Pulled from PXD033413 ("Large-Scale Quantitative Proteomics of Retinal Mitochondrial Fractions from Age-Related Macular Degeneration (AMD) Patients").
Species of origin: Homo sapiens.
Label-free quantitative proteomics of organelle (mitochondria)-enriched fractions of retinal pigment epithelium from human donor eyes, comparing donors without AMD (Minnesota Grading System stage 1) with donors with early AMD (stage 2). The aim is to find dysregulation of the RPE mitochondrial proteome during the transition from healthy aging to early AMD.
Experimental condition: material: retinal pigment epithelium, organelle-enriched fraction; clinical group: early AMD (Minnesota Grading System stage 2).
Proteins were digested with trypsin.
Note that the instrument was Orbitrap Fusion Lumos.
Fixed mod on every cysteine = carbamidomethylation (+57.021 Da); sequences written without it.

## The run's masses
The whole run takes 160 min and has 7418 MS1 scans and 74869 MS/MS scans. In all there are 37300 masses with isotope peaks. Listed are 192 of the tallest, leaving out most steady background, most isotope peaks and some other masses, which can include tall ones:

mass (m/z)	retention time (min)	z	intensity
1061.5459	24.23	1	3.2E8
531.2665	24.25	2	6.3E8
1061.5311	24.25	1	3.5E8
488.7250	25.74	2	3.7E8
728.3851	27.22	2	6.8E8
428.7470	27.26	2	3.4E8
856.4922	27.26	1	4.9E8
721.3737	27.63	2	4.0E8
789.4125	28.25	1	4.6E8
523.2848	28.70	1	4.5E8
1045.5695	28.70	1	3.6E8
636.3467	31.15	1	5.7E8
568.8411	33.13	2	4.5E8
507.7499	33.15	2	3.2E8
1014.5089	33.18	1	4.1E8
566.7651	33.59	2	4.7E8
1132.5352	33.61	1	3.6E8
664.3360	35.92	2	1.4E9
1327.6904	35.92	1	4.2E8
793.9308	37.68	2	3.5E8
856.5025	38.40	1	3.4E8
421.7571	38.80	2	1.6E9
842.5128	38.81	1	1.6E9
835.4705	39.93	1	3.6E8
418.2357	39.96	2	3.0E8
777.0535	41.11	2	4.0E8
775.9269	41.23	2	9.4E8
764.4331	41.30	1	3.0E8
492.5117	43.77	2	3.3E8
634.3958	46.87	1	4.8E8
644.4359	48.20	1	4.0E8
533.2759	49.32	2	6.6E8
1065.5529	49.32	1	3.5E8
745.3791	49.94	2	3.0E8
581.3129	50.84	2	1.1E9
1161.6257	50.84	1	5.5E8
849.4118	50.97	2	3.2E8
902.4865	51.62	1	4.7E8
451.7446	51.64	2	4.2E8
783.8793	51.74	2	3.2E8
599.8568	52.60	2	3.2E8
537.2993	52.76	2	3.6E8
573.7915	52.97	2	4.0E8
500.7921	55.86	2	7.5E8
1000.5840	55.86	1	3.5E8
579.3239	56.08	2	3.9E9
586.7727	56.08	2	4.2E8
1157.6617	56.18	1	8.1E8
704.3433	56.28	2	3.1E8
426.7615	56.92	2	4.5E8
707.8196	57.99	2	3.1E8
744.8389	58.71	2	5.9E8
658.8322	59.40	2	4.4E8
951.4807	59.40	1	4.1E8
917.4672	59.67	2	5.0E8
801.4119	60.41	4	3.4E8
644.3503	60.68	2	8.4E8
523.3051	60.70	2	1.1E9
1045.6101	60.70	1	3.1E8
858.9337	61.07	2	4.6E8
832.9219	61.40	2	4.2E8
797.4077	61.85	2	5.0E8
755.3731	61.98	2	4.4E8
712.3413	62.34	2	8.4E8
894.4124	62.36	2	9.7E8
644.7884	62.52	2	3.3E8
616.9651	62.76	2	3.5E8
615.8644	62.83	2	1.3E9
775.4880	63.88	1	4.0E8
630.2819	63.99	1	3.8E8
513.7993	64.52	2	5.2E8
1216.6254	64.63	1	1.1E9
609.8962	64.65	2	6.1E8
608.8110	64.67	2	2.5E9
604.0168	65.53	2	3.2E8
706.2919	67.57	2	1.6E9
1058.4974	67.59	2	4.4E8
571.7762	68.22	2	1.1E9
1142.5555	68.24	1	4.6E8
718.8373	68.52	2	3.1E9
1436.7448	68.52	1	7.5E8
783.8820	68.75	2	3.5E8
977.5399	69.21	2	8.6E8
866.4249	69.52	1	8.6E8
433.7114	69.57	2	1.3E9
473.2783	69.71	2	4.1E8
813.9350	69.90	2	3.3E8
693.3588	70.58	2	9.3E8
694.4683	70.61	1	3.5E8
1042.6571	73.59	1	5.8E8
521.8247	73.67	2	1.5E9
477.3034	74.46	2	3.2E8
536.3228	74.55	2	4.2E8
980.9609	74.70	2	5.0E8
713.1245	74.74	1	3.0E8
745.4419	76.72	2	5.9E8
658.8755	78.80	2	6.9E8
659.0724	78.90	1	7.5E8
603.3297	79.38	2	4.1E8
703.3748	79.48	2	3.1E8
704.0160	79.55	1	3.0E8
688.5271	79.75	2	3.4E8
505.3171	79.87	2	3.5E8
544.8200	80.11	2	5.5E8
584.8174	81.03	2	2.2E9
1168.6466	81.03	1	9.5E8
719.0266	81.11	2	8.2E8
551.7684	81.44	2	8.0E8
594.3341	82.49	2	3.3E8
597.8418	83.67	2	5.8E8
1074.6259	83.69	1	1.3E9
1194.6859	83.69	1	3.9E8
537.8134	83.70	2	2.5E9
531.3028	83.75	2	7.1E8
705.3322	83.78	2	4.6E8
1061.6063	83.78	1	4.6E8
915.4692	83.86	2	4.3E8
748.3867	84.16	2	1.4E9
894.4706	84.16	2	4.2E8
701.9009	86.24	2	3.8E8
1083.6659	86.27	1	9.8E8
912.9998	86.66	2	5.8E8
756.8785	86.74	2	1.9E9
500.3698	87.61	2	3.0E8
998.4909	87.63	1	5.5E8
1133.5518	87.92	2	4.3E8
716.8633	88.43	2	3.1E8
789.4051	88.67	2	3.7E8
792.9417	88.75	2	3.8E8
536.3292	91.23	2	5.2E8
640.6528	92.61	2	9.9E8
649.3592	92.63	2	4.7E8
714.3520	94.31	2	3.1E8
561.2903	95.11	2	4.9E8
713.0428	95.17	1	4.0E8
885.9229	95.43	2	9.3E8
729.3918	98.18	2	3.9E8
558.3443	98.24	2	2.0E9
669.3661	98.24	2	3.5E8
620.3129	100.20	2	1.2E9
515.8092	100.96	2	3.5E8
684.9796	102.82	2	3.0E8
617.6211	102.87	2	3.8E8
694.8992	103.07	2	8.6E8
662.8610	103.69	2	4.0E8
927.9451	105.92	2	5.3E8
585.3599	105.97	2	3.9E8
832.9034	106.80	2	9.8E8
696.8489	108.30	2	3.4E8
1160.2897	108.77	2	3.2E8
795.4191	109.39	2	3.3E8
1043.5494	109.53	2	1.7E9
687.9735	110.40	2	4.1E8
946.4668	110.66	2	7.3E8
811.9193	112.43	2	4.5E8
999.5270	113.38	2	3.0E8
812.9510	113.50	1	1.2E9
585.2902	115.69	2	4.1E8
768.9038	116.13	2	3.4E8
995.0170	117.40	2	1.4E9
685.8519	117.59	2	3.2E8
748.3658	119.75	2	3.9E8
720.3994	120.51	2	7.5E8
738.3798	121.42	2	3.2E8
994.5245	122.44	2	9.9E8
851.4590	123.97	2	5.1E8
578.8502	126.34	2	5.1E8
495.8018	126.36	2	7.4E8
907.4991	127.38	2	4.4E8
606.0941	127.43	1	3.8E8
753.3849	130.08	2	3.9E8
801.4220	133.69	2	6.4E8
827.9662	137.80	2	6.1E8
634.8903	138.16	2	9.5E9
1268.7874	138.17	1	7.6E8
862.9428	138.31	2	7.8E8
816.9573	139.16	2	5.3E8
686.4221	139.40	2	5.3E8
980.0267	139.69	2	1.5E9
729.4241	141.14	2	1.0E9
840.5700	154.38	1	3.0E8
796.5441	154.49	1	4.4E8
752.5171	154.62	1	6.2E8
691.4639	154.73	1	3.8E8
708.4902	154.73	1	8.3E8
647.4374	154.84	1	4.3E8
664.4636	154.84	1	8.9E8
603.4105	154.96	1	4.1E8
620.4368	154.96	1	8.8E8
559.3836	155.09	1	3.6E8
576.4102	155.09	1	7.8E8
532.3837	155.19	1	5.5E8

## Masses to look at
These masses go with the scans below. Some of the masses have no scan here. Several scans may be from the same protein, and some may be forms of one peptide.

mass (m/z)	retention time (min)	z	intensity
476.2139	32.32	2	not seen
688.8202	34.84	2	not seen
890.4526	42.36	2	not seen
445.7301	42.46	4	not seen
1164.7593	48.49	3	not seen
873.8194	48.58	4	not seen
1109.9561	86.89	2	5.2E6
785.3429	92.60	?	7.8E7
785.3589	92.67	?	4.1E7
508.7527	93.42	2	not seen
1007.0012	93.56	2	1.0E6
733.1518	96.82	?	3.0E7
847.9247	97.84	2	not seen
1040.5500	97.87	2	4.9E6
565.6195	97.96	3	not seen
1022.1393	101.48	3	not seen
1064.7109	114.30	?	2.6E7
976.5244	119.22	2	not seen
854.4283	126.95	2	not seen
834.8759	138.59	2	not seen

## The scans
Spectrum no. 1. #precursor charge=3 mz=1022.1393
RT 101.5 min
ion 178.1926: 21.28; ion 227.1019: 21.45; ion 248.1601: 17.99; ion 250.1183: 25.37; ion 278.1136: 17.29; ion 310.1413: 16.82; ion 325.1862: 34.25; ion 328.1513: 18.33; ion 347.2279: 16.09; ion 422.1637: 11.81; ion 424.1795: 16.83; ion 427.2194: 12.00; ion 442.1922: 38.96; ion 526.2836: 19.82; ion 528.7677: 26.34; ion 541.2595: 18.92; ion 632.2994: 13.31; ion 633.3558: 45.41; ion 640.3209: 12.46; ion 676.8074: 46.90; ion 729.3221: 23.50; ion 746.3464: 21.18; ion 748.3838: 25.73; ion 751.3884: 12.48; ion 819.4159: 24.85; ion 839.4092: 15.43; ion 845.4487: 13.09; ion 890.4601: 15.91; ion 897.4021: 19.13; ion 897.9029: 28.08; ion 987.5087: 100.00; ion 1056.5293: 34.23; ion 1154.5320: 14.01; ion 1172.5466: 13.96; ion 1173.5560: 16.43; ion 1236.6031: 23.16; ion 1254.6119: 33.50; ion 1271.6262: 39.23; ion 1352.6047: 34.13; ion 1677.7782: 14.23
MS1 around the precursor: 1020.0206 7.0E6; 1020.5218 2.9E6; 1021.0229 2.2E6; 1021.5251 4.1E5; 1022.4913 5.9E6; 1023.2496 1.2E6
Assigned peaks:
| m/z | ion |
|---|---|
| 248.1601 | y2 |
| 347.2279 | y3 |
| 633.3558 | y6 |
| 748.3838 | y7 |
| 819.4159 | y8 |
| 890.4601 | y9 |
| 987.5087 | y10 |
| 1352.6047 | y13 |
| 676.8074 | y13^2 |
| 897.4021 | y17^2 |
| 278.1136 | b2 |
| 422.1637 | b4 |
| 632.2994 | b6 |
| 746.3464 | b7 |
| 1172.5466 | b11 |
| 1271.6262 | b12 |
| 1056.5293 | y11-98 |
| 528.7677 | y11-98^2 |
| 729.3221 | b7-17 |
| 1254.6119 | b12-17 |
| 250.1183 | a2 |
| 227.1019 | int. PE |
| 310.1413 | int. PET-18 |
| 325.1862 | int. PIN |
| 328.1513 | int. PET |
| 427.2194 | int. PSEI |
| 442.1922 | int. PETN |
| 526.2836 | int. PSEIV |
| 897.9029 | y17^2 13C |
| 1173.5560 | b11 13C |
Likeliest peptide: NYGSPINPSEIVPETNPTS(+79.97)PAADGTQVTK (confidence 0.98)
Protein: Low-density lipoprotein receptor-related protein 2 (LRP2, P98164)

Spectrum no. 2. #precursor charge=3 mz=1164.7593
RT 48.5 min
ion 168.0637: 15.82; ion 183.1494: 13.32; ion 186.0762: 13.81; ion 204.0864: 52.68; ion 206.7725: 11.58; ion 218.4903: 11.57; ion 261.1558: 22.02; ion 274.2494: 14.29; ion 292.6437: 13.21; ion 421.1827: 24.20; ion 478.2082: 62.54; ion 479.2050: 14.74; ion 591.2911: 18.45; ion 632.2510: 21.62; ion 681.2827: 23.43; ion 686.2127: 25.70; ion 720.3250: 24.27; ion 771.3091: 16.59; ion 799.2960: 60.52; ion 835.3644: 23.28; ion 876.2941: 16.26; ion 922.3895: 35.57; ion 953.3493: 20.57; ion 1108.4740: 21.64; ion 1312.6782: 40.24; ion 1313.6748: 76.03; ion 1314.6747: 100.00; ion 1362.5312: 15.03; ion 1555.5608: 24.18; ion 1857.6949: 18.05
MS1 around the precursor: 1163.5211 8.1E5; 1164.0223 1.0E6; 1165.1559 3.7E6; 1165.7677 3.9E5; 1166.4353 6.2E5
Assigned peaks:
| m/z | ion |
|---|---|
| 261.1558 | y2 |
| 421.1827 | y3 |
| 478.2082 | y4 |
| 591.2911 | y5 |
| 720.3250 | y6 |
| 835.3644 | y7 |
| 922.3895 | y8 |
| 1108.4740 | y9 |
| 1555.5608 | y13 |
| 686.2127 | b6 |
| 799.2960 | b7 |
| 681.2827 | b12^2 |
| 632.2510 | y11-17^2 |
Likeliest peptide: CGNGHCIPHDNVCDDADDCGDWSDELGCNK (confidence 0.90)
Protein: Low-density lipoprotein receptor-related protein 2 (LRP2, P98164)

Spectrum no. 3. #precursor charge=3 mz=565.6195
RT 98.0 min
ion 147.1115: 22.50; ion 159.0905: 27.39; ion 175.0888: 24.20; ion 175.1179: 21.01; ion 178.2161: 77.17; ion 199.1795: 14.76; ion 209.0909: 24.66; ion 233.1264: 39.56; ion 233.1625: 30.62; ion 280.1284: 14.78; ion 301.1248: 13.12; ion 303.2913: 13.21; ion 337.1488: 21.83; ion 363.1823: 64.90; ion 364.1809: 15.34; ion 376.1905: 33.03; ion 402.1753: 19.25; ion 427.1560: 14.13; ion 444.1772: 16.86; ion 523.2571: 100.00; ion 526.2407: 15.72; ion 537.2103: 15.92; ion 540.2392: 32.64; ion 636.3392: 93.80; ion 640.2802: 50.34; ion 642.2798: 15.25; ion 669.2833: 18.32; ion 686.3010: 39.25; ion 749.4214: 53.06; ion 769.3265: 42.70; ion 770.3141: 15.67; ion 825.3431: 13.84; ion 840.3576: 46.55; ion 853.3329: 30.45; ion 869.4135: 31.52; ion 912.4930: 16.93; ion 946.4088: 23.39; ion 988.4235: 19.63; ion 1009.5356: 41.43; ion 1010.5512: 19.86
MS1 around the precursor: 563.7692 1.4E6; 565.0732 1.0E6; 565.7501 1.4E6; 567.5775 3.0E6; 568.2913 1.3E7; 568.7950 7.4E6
Assigned peaks:
| m/z | ion |
|---|---|
| 175.1179 | y1 |
| 376.1905 | y3 |
| 523.2571 | y4 |
| 636.3392 | y5 |
| 749.4214 | y6 |
| 912.4930 | y7 |
| 1009.5356 | y8 |
| 444.1772 | b4 |
| 686.3010 | b6 |
| 946.4088 | b8 |
| 427.1560 | b4-17 |
| 540.2392 | b5-17 |
| 669.2833 | b6-17 |
Likeliest peptide: QNSNIEPYLIFSNR (confidence 0.99)
Protein: Low-density lipoprotein receptor-related protein 2 (LRP2, P98164)
Likely interfering peptide: AMDSDWFAENYMGR (3+, m/z 564.90): y4 526.2407, y5 640.2802, y6 769.3265, y7 840.3576

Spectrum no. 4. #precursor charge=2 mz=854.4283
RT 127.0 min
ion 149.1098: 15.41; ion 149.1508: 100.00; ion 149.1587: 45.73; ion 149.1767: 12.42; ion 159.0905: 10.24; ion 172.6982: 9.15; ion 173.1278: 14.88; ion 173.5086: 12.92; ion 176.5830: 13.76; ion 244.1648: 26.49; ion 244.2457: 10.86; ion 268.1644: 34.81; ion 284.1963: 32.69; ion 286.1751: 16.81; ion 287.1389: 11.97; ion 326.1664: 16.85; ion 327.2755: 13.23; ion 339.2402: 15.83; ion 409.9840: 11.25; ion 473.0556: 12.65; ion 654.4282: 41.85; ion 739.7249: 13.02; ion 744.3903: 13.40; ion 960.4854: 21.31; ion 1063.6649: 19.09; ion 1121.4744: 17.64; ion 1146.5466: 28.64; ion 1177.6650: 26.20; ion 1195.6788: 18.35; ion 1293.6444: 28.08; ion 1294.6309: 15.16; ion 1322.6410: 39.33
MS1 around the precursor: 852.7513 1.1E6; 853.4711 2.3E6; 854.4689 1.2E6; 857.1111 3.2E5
Assigned peaks:
| m/z | ion |
|---|---|
| 244.1648 | y2 |
| 744.3903 | y6 |
| 960.4854 | y8 |
| 1146.5466 | y9 |
| 1293.6444 | y10 |
| 284.1963 | b3 |
| 159.0905 | immonium W |
Likeliest peptide: LGLMFWTDWGKEPK (confidence 0.90)
Protein: Low-density lipoprotein receptor-related protein 2 (LRP2, P98164)

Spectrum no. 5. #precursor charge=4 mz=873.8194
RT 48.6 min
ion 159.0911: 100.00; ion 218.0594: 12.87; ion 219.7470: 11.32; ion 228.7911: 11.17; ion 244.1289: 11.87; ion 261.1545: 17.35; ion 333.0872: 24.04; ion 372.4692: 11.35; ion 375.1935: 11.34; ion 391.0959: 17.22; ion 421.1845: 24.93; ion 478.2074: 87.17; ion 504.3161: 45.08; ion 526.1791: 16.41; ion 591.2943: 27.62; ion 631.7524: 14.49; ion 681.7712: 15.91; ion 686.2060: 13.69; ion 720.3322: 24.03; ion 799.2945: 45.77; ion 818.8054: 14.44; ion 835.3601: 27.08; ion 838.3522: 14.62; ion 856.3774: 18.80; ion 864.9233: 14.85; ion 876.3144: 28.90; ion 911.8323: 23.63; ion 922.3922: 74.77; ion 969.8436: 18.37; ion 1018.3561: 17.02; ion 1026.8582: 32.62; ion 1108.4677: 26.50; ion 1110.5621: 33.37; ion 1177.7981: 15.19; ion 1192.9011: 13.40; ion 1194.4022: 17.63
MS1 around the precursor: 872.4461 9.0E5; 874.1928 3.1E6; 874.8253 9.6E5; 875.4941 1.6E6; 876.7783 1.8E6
Same neutral mass as scan 2, in a different charge state and at about the same time. Shared peaks include scan 2's y2, y3, y4, y5, y6, y7, y8 and y9.
Assigned peaks:
| m/z | ion |
|---|---|
| 261.1545 | y2 |
| 421.1845 | y3 |
| 478.2074 | y4 |
| 591.2943 | y5 |
| 720.3322 | y6 |
| 835.3601 | y7 |
| 922.3922 | y8 |
| 1108.4677 | y9 |
| 218.0594 | b2 |
| 526.1791 | b5 |
| 686.2060 | b6 |
| 799.2945 | b7 |
| 818.8054 | b14^2 |
| 876.3144 | b15^2 |
| 911.8323 | b16^2 |
| 1026.8582 | b18^2 |
| 1192.9011 | b21^2 |
| 244.1289 | y2-17 |
| 1018.3561 | b18-17^2 |
| 333.0872 | int. DCG |
| 159.0911 | immonium W |
Likeliest peptide: CGNGHCIPHDNVCDDADDCGDWSDELGCNK (confidence 0.99)
Protein: Low-density lipoprotein receptor-related protein 2 (LRP2, P98164)

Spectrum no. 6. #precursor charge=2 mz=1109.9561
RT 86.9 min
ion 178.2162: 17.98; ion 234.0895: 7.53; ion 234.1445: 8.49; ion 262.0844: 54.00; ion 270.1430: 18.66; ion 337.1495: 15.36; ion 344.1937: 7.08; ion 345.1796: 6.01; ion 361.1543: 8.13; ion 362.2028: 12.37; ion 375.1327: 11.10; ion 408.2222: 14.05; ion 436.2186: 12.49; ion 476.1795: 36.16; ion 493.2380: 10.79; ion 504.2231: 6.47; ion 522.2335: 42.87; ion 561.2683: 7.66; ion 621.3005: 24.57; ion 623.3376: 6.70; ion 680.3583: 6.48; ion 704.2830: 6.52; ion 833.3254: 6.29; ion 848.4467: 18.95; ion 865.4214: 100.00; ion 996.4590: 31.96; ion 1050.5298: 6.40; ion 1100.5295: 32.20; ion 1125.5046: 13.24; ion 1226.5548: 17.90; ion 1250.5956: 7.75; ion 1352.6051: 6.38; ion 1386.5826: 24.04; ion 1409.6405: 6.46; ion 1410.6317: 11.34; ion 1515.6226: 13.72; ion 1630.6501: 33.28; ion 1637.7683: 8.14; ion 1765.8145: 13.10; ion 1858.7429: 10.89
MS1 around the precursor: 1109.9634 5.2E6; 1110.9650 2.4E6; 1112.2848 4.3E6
Assigned peaks:
| m/z | ion |
|---|---|
| 362.2028 | y3 |
| 522.2335 | y4 |
| 621.3005 | y5 |
| 865.4214 | y7 |
| 996.4590 | y8 |
| 1125.5046 | y9 |
| 1226.5548 | y10 |
| 1386.5826 | y11 |
| 1515.6226 | y12 |
| 1630.6501 | y13 |
| 1858.7429 | y15 |
| 262.0844 | b2 |
| 361.1543 | b3 |
| 476.1795 | b4 |
| 704.2830 | b6 |
| 833.3254 | b7 |
| 344.1937 | y3-18 |
| 345.1796 | y3-17 |
| 504.2231 | y4-18 |
| 234.0895 | a2 |
| 375.1327 | int. CVD |
Likeliest peptide: TCVDIDECTEMPFVCSQK (confidence 0.99)
Protein: Low-density lipoprotein receptor-related protein 2 (LRP2, P98164)

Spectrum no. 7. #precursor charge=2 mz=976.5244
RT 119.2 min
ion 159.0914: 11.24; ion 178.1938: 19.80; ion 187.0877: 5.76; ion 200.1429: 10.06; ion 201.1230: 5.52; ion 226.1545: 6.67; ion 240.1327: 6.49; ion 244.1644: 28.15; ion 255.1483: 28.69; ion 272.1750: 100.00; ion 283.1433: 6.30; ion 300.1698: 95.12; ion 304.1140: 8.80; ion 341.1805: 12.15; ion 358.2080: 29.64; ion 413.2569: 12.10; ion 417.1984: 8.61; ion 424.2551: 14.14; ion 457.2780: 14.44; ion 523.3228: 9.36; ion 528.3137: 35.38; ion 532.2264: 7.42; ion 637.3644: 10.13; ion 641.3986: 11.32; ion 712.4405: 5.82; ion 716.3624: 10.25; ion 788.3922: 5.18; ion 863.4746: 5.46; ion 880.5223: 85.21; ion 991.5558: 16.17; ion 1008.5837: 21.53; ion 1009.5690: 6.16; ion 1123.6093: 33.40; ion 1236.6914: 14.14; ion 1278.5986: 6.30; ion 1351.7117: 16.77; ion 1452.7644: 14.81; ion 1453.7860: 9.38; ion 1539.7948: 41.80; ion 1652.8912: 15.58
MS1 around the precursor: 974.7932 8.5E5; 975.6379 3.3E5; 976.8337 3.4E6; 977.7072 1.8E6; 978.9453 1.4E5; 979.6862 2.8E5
Assigned peaks:
| m/z | ion |
|---|---|
| 244.1644 | y2 |
| 358.2080 | y3 |
| 457.2780 | y4 |
| 528.3137 | y5 |
| 641.3986 | y6 |
| 712.4405 | y7 |
| 880.5223 | y9 |
| 1008.5837 | y10 |
| 1123.6093 | y11 |
| 1236.6914 | y12 |
| 1351.7117 | y13 |
| 1452.7644 | y14 |
| 1539.7948 | y15 |
| 1652.8912 | y16 |
| 300.1698 | b2 |
| 413.2569 | b3 |
| 716.3624 | b6 |
| 226.1545 | y2-18 |
| 341.1805 | y3-17 |
| 991.5558 | y10-17 |
| 272.1750 | a2 |
| 201.1230 | int. IS |
| 240.1327 | int. PAA |
| 304.1140 | int. STD |
| 417.1984 | int. ISTD |
| 424.2551 | int. PAAIA |
| 523.3228 | int. PAAIAV |
| 159.0914 | immonium W |
Likeliest peptide: WLISTDLDQPAAIAVNPK (confidence 0.99)
Protein: Low-density lipoprotein receptor-related protein 2 (LRP2, P98164)

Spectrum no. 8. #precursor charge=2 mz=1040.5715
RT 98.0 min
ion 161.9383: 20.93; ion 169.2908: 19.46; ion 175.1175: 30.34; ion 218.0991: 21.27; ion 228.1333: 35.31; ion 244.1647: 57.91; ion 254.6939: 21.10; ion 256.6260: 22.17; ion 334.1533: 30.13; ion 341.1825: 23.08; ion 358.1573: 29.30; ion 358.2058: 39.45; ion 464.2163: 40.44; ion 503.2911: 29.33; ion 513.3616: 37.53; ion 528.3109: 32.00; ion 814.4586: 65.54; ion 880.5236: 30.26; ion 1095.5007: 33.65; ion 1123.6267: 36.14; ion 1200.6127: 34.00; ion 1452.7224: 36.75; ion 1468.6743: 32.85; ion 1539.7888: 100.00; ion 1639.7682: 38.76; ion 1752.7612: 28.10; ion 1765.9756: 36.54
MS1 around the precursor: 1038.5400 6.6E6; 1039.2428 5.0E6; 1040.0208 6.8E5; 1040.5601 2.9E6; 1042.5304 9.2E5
Compared with scan 7, the neutral mass is about 128.09 Da heavier. Recurring here: scan 7's y2, y3, y5, y9, y11 and y15.
Assigned peaks:
| m/z | ion |
|---|---|
| 244.1647 | y2 |
| 358.2058 | y3 |
| 528.3109 | y5 |
| 880.5236 | y9 |
| 1123.6267 | y11 |
| 1539.7888 | y15 |
| 1765.9756 | y17 |
| 1200.6127 | b10 |
| 341.1825 | y3-17 |
Likeliest peptide: KWLISTDLDQPAAIAVNPK (confidence 0.90)
Protein: Low-density lipoprotein receptor-related protein 2 (LRP2, P98164)

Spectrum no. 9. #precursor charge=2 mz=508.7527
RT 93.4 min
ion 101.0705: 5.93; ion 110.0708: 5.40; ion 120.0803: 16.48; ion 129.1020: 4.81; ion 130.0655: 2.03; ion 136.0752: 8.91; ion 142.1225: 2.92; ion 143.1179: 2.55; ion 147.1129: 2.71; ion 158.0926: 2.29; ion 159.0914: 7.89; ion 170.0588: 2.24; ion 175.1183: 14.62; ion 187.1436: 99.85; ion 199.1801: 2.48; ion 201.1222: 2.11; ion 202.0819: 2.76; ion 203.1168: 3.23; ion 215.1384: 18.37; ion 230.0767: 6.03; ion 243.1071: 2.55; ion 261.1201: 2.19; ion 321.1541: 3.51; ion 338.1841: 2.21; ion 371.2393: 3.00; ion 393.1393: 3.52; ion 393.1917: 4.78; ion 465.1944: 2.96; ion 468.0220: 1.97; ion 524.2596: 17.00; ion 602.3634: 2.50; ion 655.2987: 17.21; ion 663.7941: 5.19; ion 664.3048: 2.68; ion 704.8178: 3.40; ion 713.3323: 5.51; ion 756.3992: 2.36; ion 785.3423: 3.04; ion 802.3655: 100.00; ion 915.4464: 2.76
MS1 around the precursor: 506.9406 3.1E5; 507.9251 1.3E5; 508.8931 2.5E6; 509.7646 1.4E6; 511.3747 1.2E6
Assigned peaks:
| m/z | ion |
|---|---|
| 175.1183 | y1 |
| 338.1841 | y2 |
| 524.2596 | y3 |
| 655.2987 | y4 |
| 802.3655 | y5 |
| 915.4464 | y6 |
| 215.1384 | b2 |
| 158.0926 | y1-17 |
| 321.1541 | y2-17 |
| 785.3423 | y5-17 |
| 187.1436 | a2 |
| 465.1944 | int. FMW |
| 120.0803 | immonium F |
| 136.0752 | immonium Y |
| 159.0914 | immonium W |
Likeliest peptide: TIFMWYR (confidence 0.99)
Protein: 4-aminobutyrate aminotransferase, mitochondrial (ABAT, P80404)

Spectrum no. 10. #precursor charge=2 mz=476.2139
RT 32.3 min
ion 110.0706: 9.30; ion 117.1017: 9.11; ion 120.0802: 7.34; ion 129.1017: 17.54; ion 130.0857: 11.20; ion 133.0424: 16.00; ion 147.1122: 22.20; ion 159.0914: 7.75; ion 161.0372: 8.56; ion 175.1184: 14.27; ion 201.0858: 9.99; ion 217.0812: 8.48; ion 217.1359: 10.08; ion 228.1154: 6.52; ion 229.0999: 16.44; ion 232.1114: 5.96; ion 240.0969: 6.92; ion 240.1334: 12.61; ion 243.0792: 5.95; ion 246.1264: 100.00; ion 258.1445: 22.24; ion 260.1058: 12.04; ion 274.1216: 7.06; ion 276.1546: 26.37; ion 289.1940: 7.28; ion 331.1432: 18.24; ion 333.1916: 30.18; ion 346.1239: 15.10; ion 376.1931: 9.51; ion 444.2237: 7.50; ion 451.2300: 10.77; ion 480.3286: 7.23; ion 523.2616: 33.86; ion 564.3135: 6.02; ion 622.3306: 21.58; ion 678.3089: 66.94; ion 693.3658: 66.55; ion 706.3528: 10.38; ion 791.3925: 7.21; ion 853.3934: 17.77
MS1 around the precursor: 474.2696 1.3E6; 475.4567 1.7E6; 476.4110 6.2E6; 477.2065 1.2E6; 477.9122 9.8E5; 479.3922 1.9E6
Assigned peaks:
| m/z | ion |
|---|---|
| 147.1122 | y1 |
| 333.1916 | y2 |
| 678.3089 | y5 |
| 791.3925 | y6 |
| 274.1216 | b2 |
| 129.1017 | y1-18 |
| 130.0857 | y1-17 |
| 444.2237 | y3-18 |
| 331.1432 | y5-17^2 |
| 133.0424 | a1 |
| 246.1264 | a2 |
| 217.0812 | int. SE |
| 346.1239 | int. SEE |
| 159.0914 | immonium W |
Likeliest peptide: CISEEWK (confidence 0.99)
Protein: Low-density lipoprotein receptor-related protein 2 (LRP2, P98164)

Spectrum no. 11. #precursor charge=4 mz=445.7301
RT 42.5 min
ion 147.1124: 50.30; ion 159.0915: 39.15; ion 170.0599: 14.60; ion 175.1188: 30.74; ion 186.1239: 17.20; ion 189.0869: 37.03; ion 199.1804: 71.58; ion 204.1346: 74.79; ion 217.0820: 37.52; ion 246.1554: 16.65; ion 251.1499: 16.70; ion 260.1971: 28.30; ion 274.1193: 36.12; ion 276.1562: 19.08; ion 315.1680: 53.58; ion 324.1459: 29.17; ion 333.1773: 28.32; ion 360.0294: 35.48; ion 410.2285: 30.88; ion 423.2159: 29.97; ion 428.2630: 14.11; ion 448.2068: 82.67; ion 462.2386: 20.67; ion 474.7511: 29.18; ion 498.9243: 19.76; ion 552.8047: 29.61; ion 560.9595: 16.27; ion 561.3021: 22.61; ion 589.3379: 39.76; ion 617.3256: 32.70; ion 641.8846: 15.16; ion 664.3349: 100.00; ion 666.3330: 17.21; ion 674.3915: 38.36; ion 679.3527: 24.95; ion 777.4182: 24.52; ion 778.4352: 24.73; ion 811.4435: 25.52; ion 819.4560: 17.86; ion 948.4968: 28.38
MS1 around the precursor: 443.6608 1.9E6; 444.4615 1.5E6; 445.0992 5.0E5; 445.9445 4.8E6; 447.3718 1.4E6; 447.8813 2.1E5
Assigned peaks:
| m/z | ion |
|---|---|
| 147.1124 | y1 |
| 204.1346 | y2 |
| 333.1773 | y3 |
| 448.2068 | y4 |
| 679.3527 | y12^2 |
| 498.9243 | y13^3 |
| 560.9595 | y14^3 |
| 423.2159 | b3 |
| 552.8047 | b9^2 |
| 617.3256 | b10^2 |
| 186.1239 | y2-18 |
| 315.1680 | y3-18 |
| 159.0915 | immonium W |
Likeliest peptide: VWHLVRPTDEVDEGK (confidence 0.99)
Protein: Plexin-B2 (PLXNB2, O15031)

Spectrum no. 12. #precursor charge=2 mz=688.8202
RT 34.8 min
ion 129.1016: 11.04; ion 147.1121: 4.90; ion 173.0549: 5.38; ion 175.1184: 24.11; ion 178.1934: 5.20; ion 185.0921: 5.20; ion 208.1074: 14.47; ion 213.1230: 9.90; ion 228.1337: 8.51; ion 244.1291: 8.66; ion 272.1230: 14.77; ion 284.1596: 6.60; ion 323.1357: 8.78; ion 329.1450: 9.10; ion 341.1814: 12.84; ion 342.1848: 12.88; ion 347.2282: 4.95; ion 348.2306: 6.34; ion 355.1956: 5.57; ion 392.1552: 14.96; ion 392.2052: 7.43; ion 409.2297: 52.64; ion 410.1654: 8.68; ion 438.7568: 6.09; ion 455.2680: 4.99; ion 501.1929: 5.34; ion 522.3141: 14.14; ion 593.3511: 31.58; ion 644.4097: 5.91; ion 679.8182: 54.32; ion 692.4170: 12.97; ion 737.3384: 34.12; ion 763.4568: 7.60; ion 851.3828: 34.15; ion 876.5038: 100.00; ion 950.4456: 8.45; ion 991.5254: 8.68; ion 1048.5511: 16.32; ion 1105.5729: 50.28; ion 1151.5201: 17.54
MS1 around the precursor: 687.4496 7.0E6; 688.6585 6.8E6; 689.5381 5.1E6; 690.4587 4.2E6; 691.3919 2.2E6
Assigned peaks:
| m/z | ion |
|---|---|
| 175.1184 | y1 |
| 737.3384 | y6 |
| 851.3828 | y7 |
| 950.4456 | y8 |
| 1151.5201 | y10 |
| 208.1074 | b2-18 |
| 323.1357 | b3-17 |
| 410.1654 | b4-17 |
| 679.8182 | prec-18^2 |
Likeliest peptide: QPNSVNPCAFSR (confidence 0.90)
Protein: Low-density lipoprotein receptor-related protein 2 (LRP2, P98164)

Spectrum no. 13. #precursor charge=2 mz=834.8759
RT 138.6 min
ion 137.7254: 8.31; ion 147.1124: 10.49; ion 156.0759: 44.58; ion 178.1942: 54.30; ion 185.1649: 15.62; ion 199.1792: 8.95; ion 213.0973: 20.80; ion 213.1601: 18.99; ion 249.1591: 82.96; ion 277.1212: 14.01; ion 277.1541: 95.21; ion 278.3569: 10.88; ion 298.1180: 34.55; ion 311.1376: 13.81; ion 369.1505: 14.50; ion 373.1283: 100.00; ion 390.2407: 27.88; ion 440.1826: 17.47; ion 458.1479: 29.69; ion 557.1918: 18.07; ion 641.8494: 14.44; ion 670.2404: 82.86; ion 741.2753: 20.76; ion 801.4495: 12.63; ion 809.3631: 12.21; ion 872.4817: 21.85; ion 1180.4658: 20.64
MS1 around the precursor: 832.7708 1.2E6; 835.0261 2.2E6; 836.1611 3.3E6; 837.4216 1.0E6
Assigned peaks: -
Likeliest peptide: no reliable match

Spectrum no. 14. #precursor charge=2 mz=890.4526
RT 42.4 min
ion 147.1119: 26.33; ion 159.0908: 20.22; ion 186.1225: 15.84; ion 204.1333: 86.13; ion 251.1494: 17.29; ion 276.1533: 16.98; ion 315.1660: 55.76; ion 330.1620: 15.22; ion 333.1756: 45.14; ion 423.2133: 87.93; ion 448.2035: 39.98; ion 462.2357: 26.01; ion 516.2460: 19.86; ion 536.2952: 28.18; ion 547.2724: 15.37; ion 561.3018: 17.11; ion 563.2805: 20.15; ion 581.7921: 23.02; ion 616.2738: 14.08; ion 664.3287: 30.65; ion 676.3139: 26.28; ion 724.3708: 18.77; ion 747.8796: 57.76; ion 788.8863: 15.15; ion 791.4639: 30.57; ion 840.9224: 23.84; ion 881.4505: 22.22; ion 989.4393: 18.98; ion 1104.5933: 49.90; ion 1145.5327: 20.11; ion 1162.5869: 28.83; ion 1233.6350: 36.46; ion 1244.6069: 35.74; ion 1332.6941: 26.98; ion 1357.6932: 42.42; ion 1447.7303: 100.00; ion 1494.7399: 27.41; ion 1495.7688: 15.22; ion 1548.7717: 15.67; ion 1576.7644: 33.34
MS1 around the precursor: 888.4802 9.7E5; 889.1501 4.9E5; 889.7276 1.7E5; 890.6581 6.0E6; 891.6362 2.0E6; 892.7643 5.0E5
The same neutral mass as scan 11, in a different charge state and at about the same time. Recurring here: scan 11's b3, y1, y2, y3 and y4.
Assigned peaks:
| m/z | ion |
|---|---|
| 147.1119 | y1 |
| 204.1333 | y2 |
| 333.1756 | y3 |
| 448.2035 | y4 |
| 547.2724 | y5 |
| 676.3139 | y6 |
| 989.4393 | y9 |
| 1145.5327 | y10 |
| 1244.6069 | y11 |
| 1357.6932 | y12 |
| 1494.7399 | y13 |
| 747.8796 | y13^2 |
| 840.9224 | y14^2 |
| 423.2133 | b3 |
| 536.2952 | b4 |
| 791.4639 | b6 |
| 1104.5933 | b9 |
| 1233.6350 | b10 |
| 1332.6941 | b11 |
| 1447.7303 | b12 |
| 724.3708 | b12^2 |
| 1576.7644 | b13 |
| 788.8863 | b13^2 |
| 186.1225 | y2-18 |
| 315.1660 | y3-18 |
| 1548.7717 | a13 |
| 881.4505 | prec-18^2 |
| 251.1494 | int. HL |
| 159.0908 | immonium W |
Likeliest peptide: VWHLVRPTDEVDEGK (confidence 0.99)
Protein: Plexin-B2 (PLXNB2, O15031)

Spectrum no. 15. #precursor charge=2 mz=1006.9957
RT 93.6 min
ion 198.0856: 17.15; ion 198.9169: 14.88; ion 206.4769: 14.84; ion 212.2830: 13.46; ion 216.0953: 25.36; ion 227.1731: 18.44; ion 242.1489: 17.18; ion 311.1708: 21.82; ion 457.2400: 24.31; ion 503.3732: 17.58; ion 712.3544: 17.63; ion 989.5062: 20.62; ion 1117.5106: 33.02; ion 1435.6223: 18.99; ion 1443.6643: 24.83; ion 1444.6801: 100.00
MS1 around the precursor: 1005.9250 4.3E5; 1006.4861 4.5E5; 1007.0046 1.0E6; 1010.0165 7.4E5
Assigned peaks:
| m/z | ion |
|---|---|
| 1117.5106 | y9 |
| 1443.6643 | y12 |
| 216.0953 | b2 |
| 457.2400 | b4 |
| 198.0856 | b2-18 |
| 311.1708 | b3-18 |
Likeliest peptide: NTIQLPTQPLNSEEWDK (confidence 0.90)
Protein: Mitochondrial ribonuclease P catalytic subunit (PRORP, O15091)

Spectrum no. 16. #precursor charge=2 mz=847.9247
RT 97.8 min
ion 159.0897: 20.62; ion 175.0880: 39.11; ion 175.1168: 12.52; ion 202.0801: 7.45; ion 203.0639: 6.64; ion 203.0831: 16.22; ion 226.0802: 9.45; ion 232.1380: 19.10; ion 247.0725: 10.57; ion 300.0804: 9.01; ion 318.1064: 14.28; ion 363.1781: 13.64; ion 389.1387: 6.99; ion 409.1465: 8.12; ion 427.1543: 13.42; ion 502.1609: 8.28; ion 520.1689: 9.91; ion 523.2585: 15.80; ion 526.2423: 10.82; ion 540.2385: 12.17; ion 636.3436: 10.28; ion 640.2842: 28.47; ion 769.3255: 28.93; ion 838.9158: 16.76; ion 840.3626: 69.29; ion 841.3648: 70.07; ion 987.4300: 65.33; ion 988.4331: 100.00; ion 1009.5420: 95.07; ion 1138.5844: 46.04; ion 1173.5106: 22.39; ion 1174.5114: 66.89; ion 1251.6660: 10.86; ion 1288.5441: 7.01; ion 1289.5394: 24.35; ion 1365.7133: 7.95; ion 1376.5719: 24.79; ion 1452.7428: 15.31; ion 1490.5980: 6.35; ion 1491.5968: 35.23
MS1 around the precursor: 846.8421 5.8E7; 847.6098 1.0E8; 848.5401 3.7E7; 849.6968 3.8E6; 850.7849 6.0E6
The same neutral mass as scan 3, in a different charge state and at about the same time. The peaks in common include scan 3's y1, y4, y5 and y8.
Assigned peaks:
| m/z | ion |
|---|---|
| 175.1168 | y1 |
| 523.2585 | y4 |
| 636.3436 | y5 |
| 1009.5420 | y8 |
| 1138.5844 | y9 |
| 1251.6660 | y10 |
| 1365.7133 | y11 |
| 1452.7428 | y12 |
| 226.0802 | b2-17 |
| 427.1543 | b4-17 |
| 540.2385 | b5-17 |
| 838.9158 | prec-18^2 |
Likeliest peptide: QNSNIEPYLIFSNR (confidence 0.99)
Protein: Low-density lipoprotein receptor-related protein 2 (LRP2, P98164)
Likely interfering peptide: AMDSDWFAENYMGR (2+, m/z 846.84): b2 203.0831, y2 232.1380, y3 363.1781, b5 520.1689, y4 526.2423, y5 640.2842, y6 769.3255, y7 840.3626, y8 987.4300, y9 1173.5106, y10 1288.5441, y12 1490.5980

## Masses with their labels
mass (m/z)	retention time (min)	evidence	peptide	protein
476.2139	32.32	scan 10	CISEEWK	LRP2
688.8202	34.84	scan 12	QPNSVNPCAFSR	LRP2
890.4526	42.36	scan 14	VWHLVRPTDEVDEGK	PLXNB2
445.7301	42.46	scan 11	VWHLVRPTDEVDEGK	PLXNB2
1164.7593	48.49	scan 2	CGNGHCIPHDNVCDDADDCGDWSDELGCNK	LRP2
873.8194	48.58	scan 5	CGNGHCIPHDNVCDDADDCGDWSDELGCNK	LRP2
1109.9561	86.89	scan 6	TCVDIDECTEMPFVCSQK	LRP2
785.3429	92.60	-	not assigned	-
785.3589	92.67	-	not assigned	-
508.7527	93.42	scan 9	TIFMWYR	ABAT
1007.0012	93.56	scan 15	NTIQLPTQPLNSEEWDK	PRORP
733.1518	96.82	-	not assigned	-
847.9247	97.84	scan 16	QNSNIEPYLIFSNR	LRP2
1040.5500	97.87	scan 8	KWLISTDLDQPAAIAVNPK	LRP2
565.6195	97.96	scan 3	QNSNIEPYLIFSNR	LRP2
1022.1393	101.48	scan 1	NYGSPINPSEIVPETNPTS(+79.97)PAADGTQVTK	LRP2
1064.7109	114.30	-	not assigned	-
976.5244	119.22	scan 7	WLISTDLDQPAAIAVNPK	LRP2
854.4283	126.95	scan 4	LGLMFWTDWGKEPK	LRP2
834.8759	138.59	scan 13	not assigned	-

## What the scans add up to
- Scans 1, 2, 3, 4, 5, 6, 7, 8, 10, 12 and 16: 9 peptides of Low-density lipoprotein receptor-related protein 2 (LRP2, P98164). These scans cover residues 1697-1708, 2712-2718, 3149-3166, 3193-3206, 3935-3964, 4177-4209 and 4551-4579 of its 4655 residues.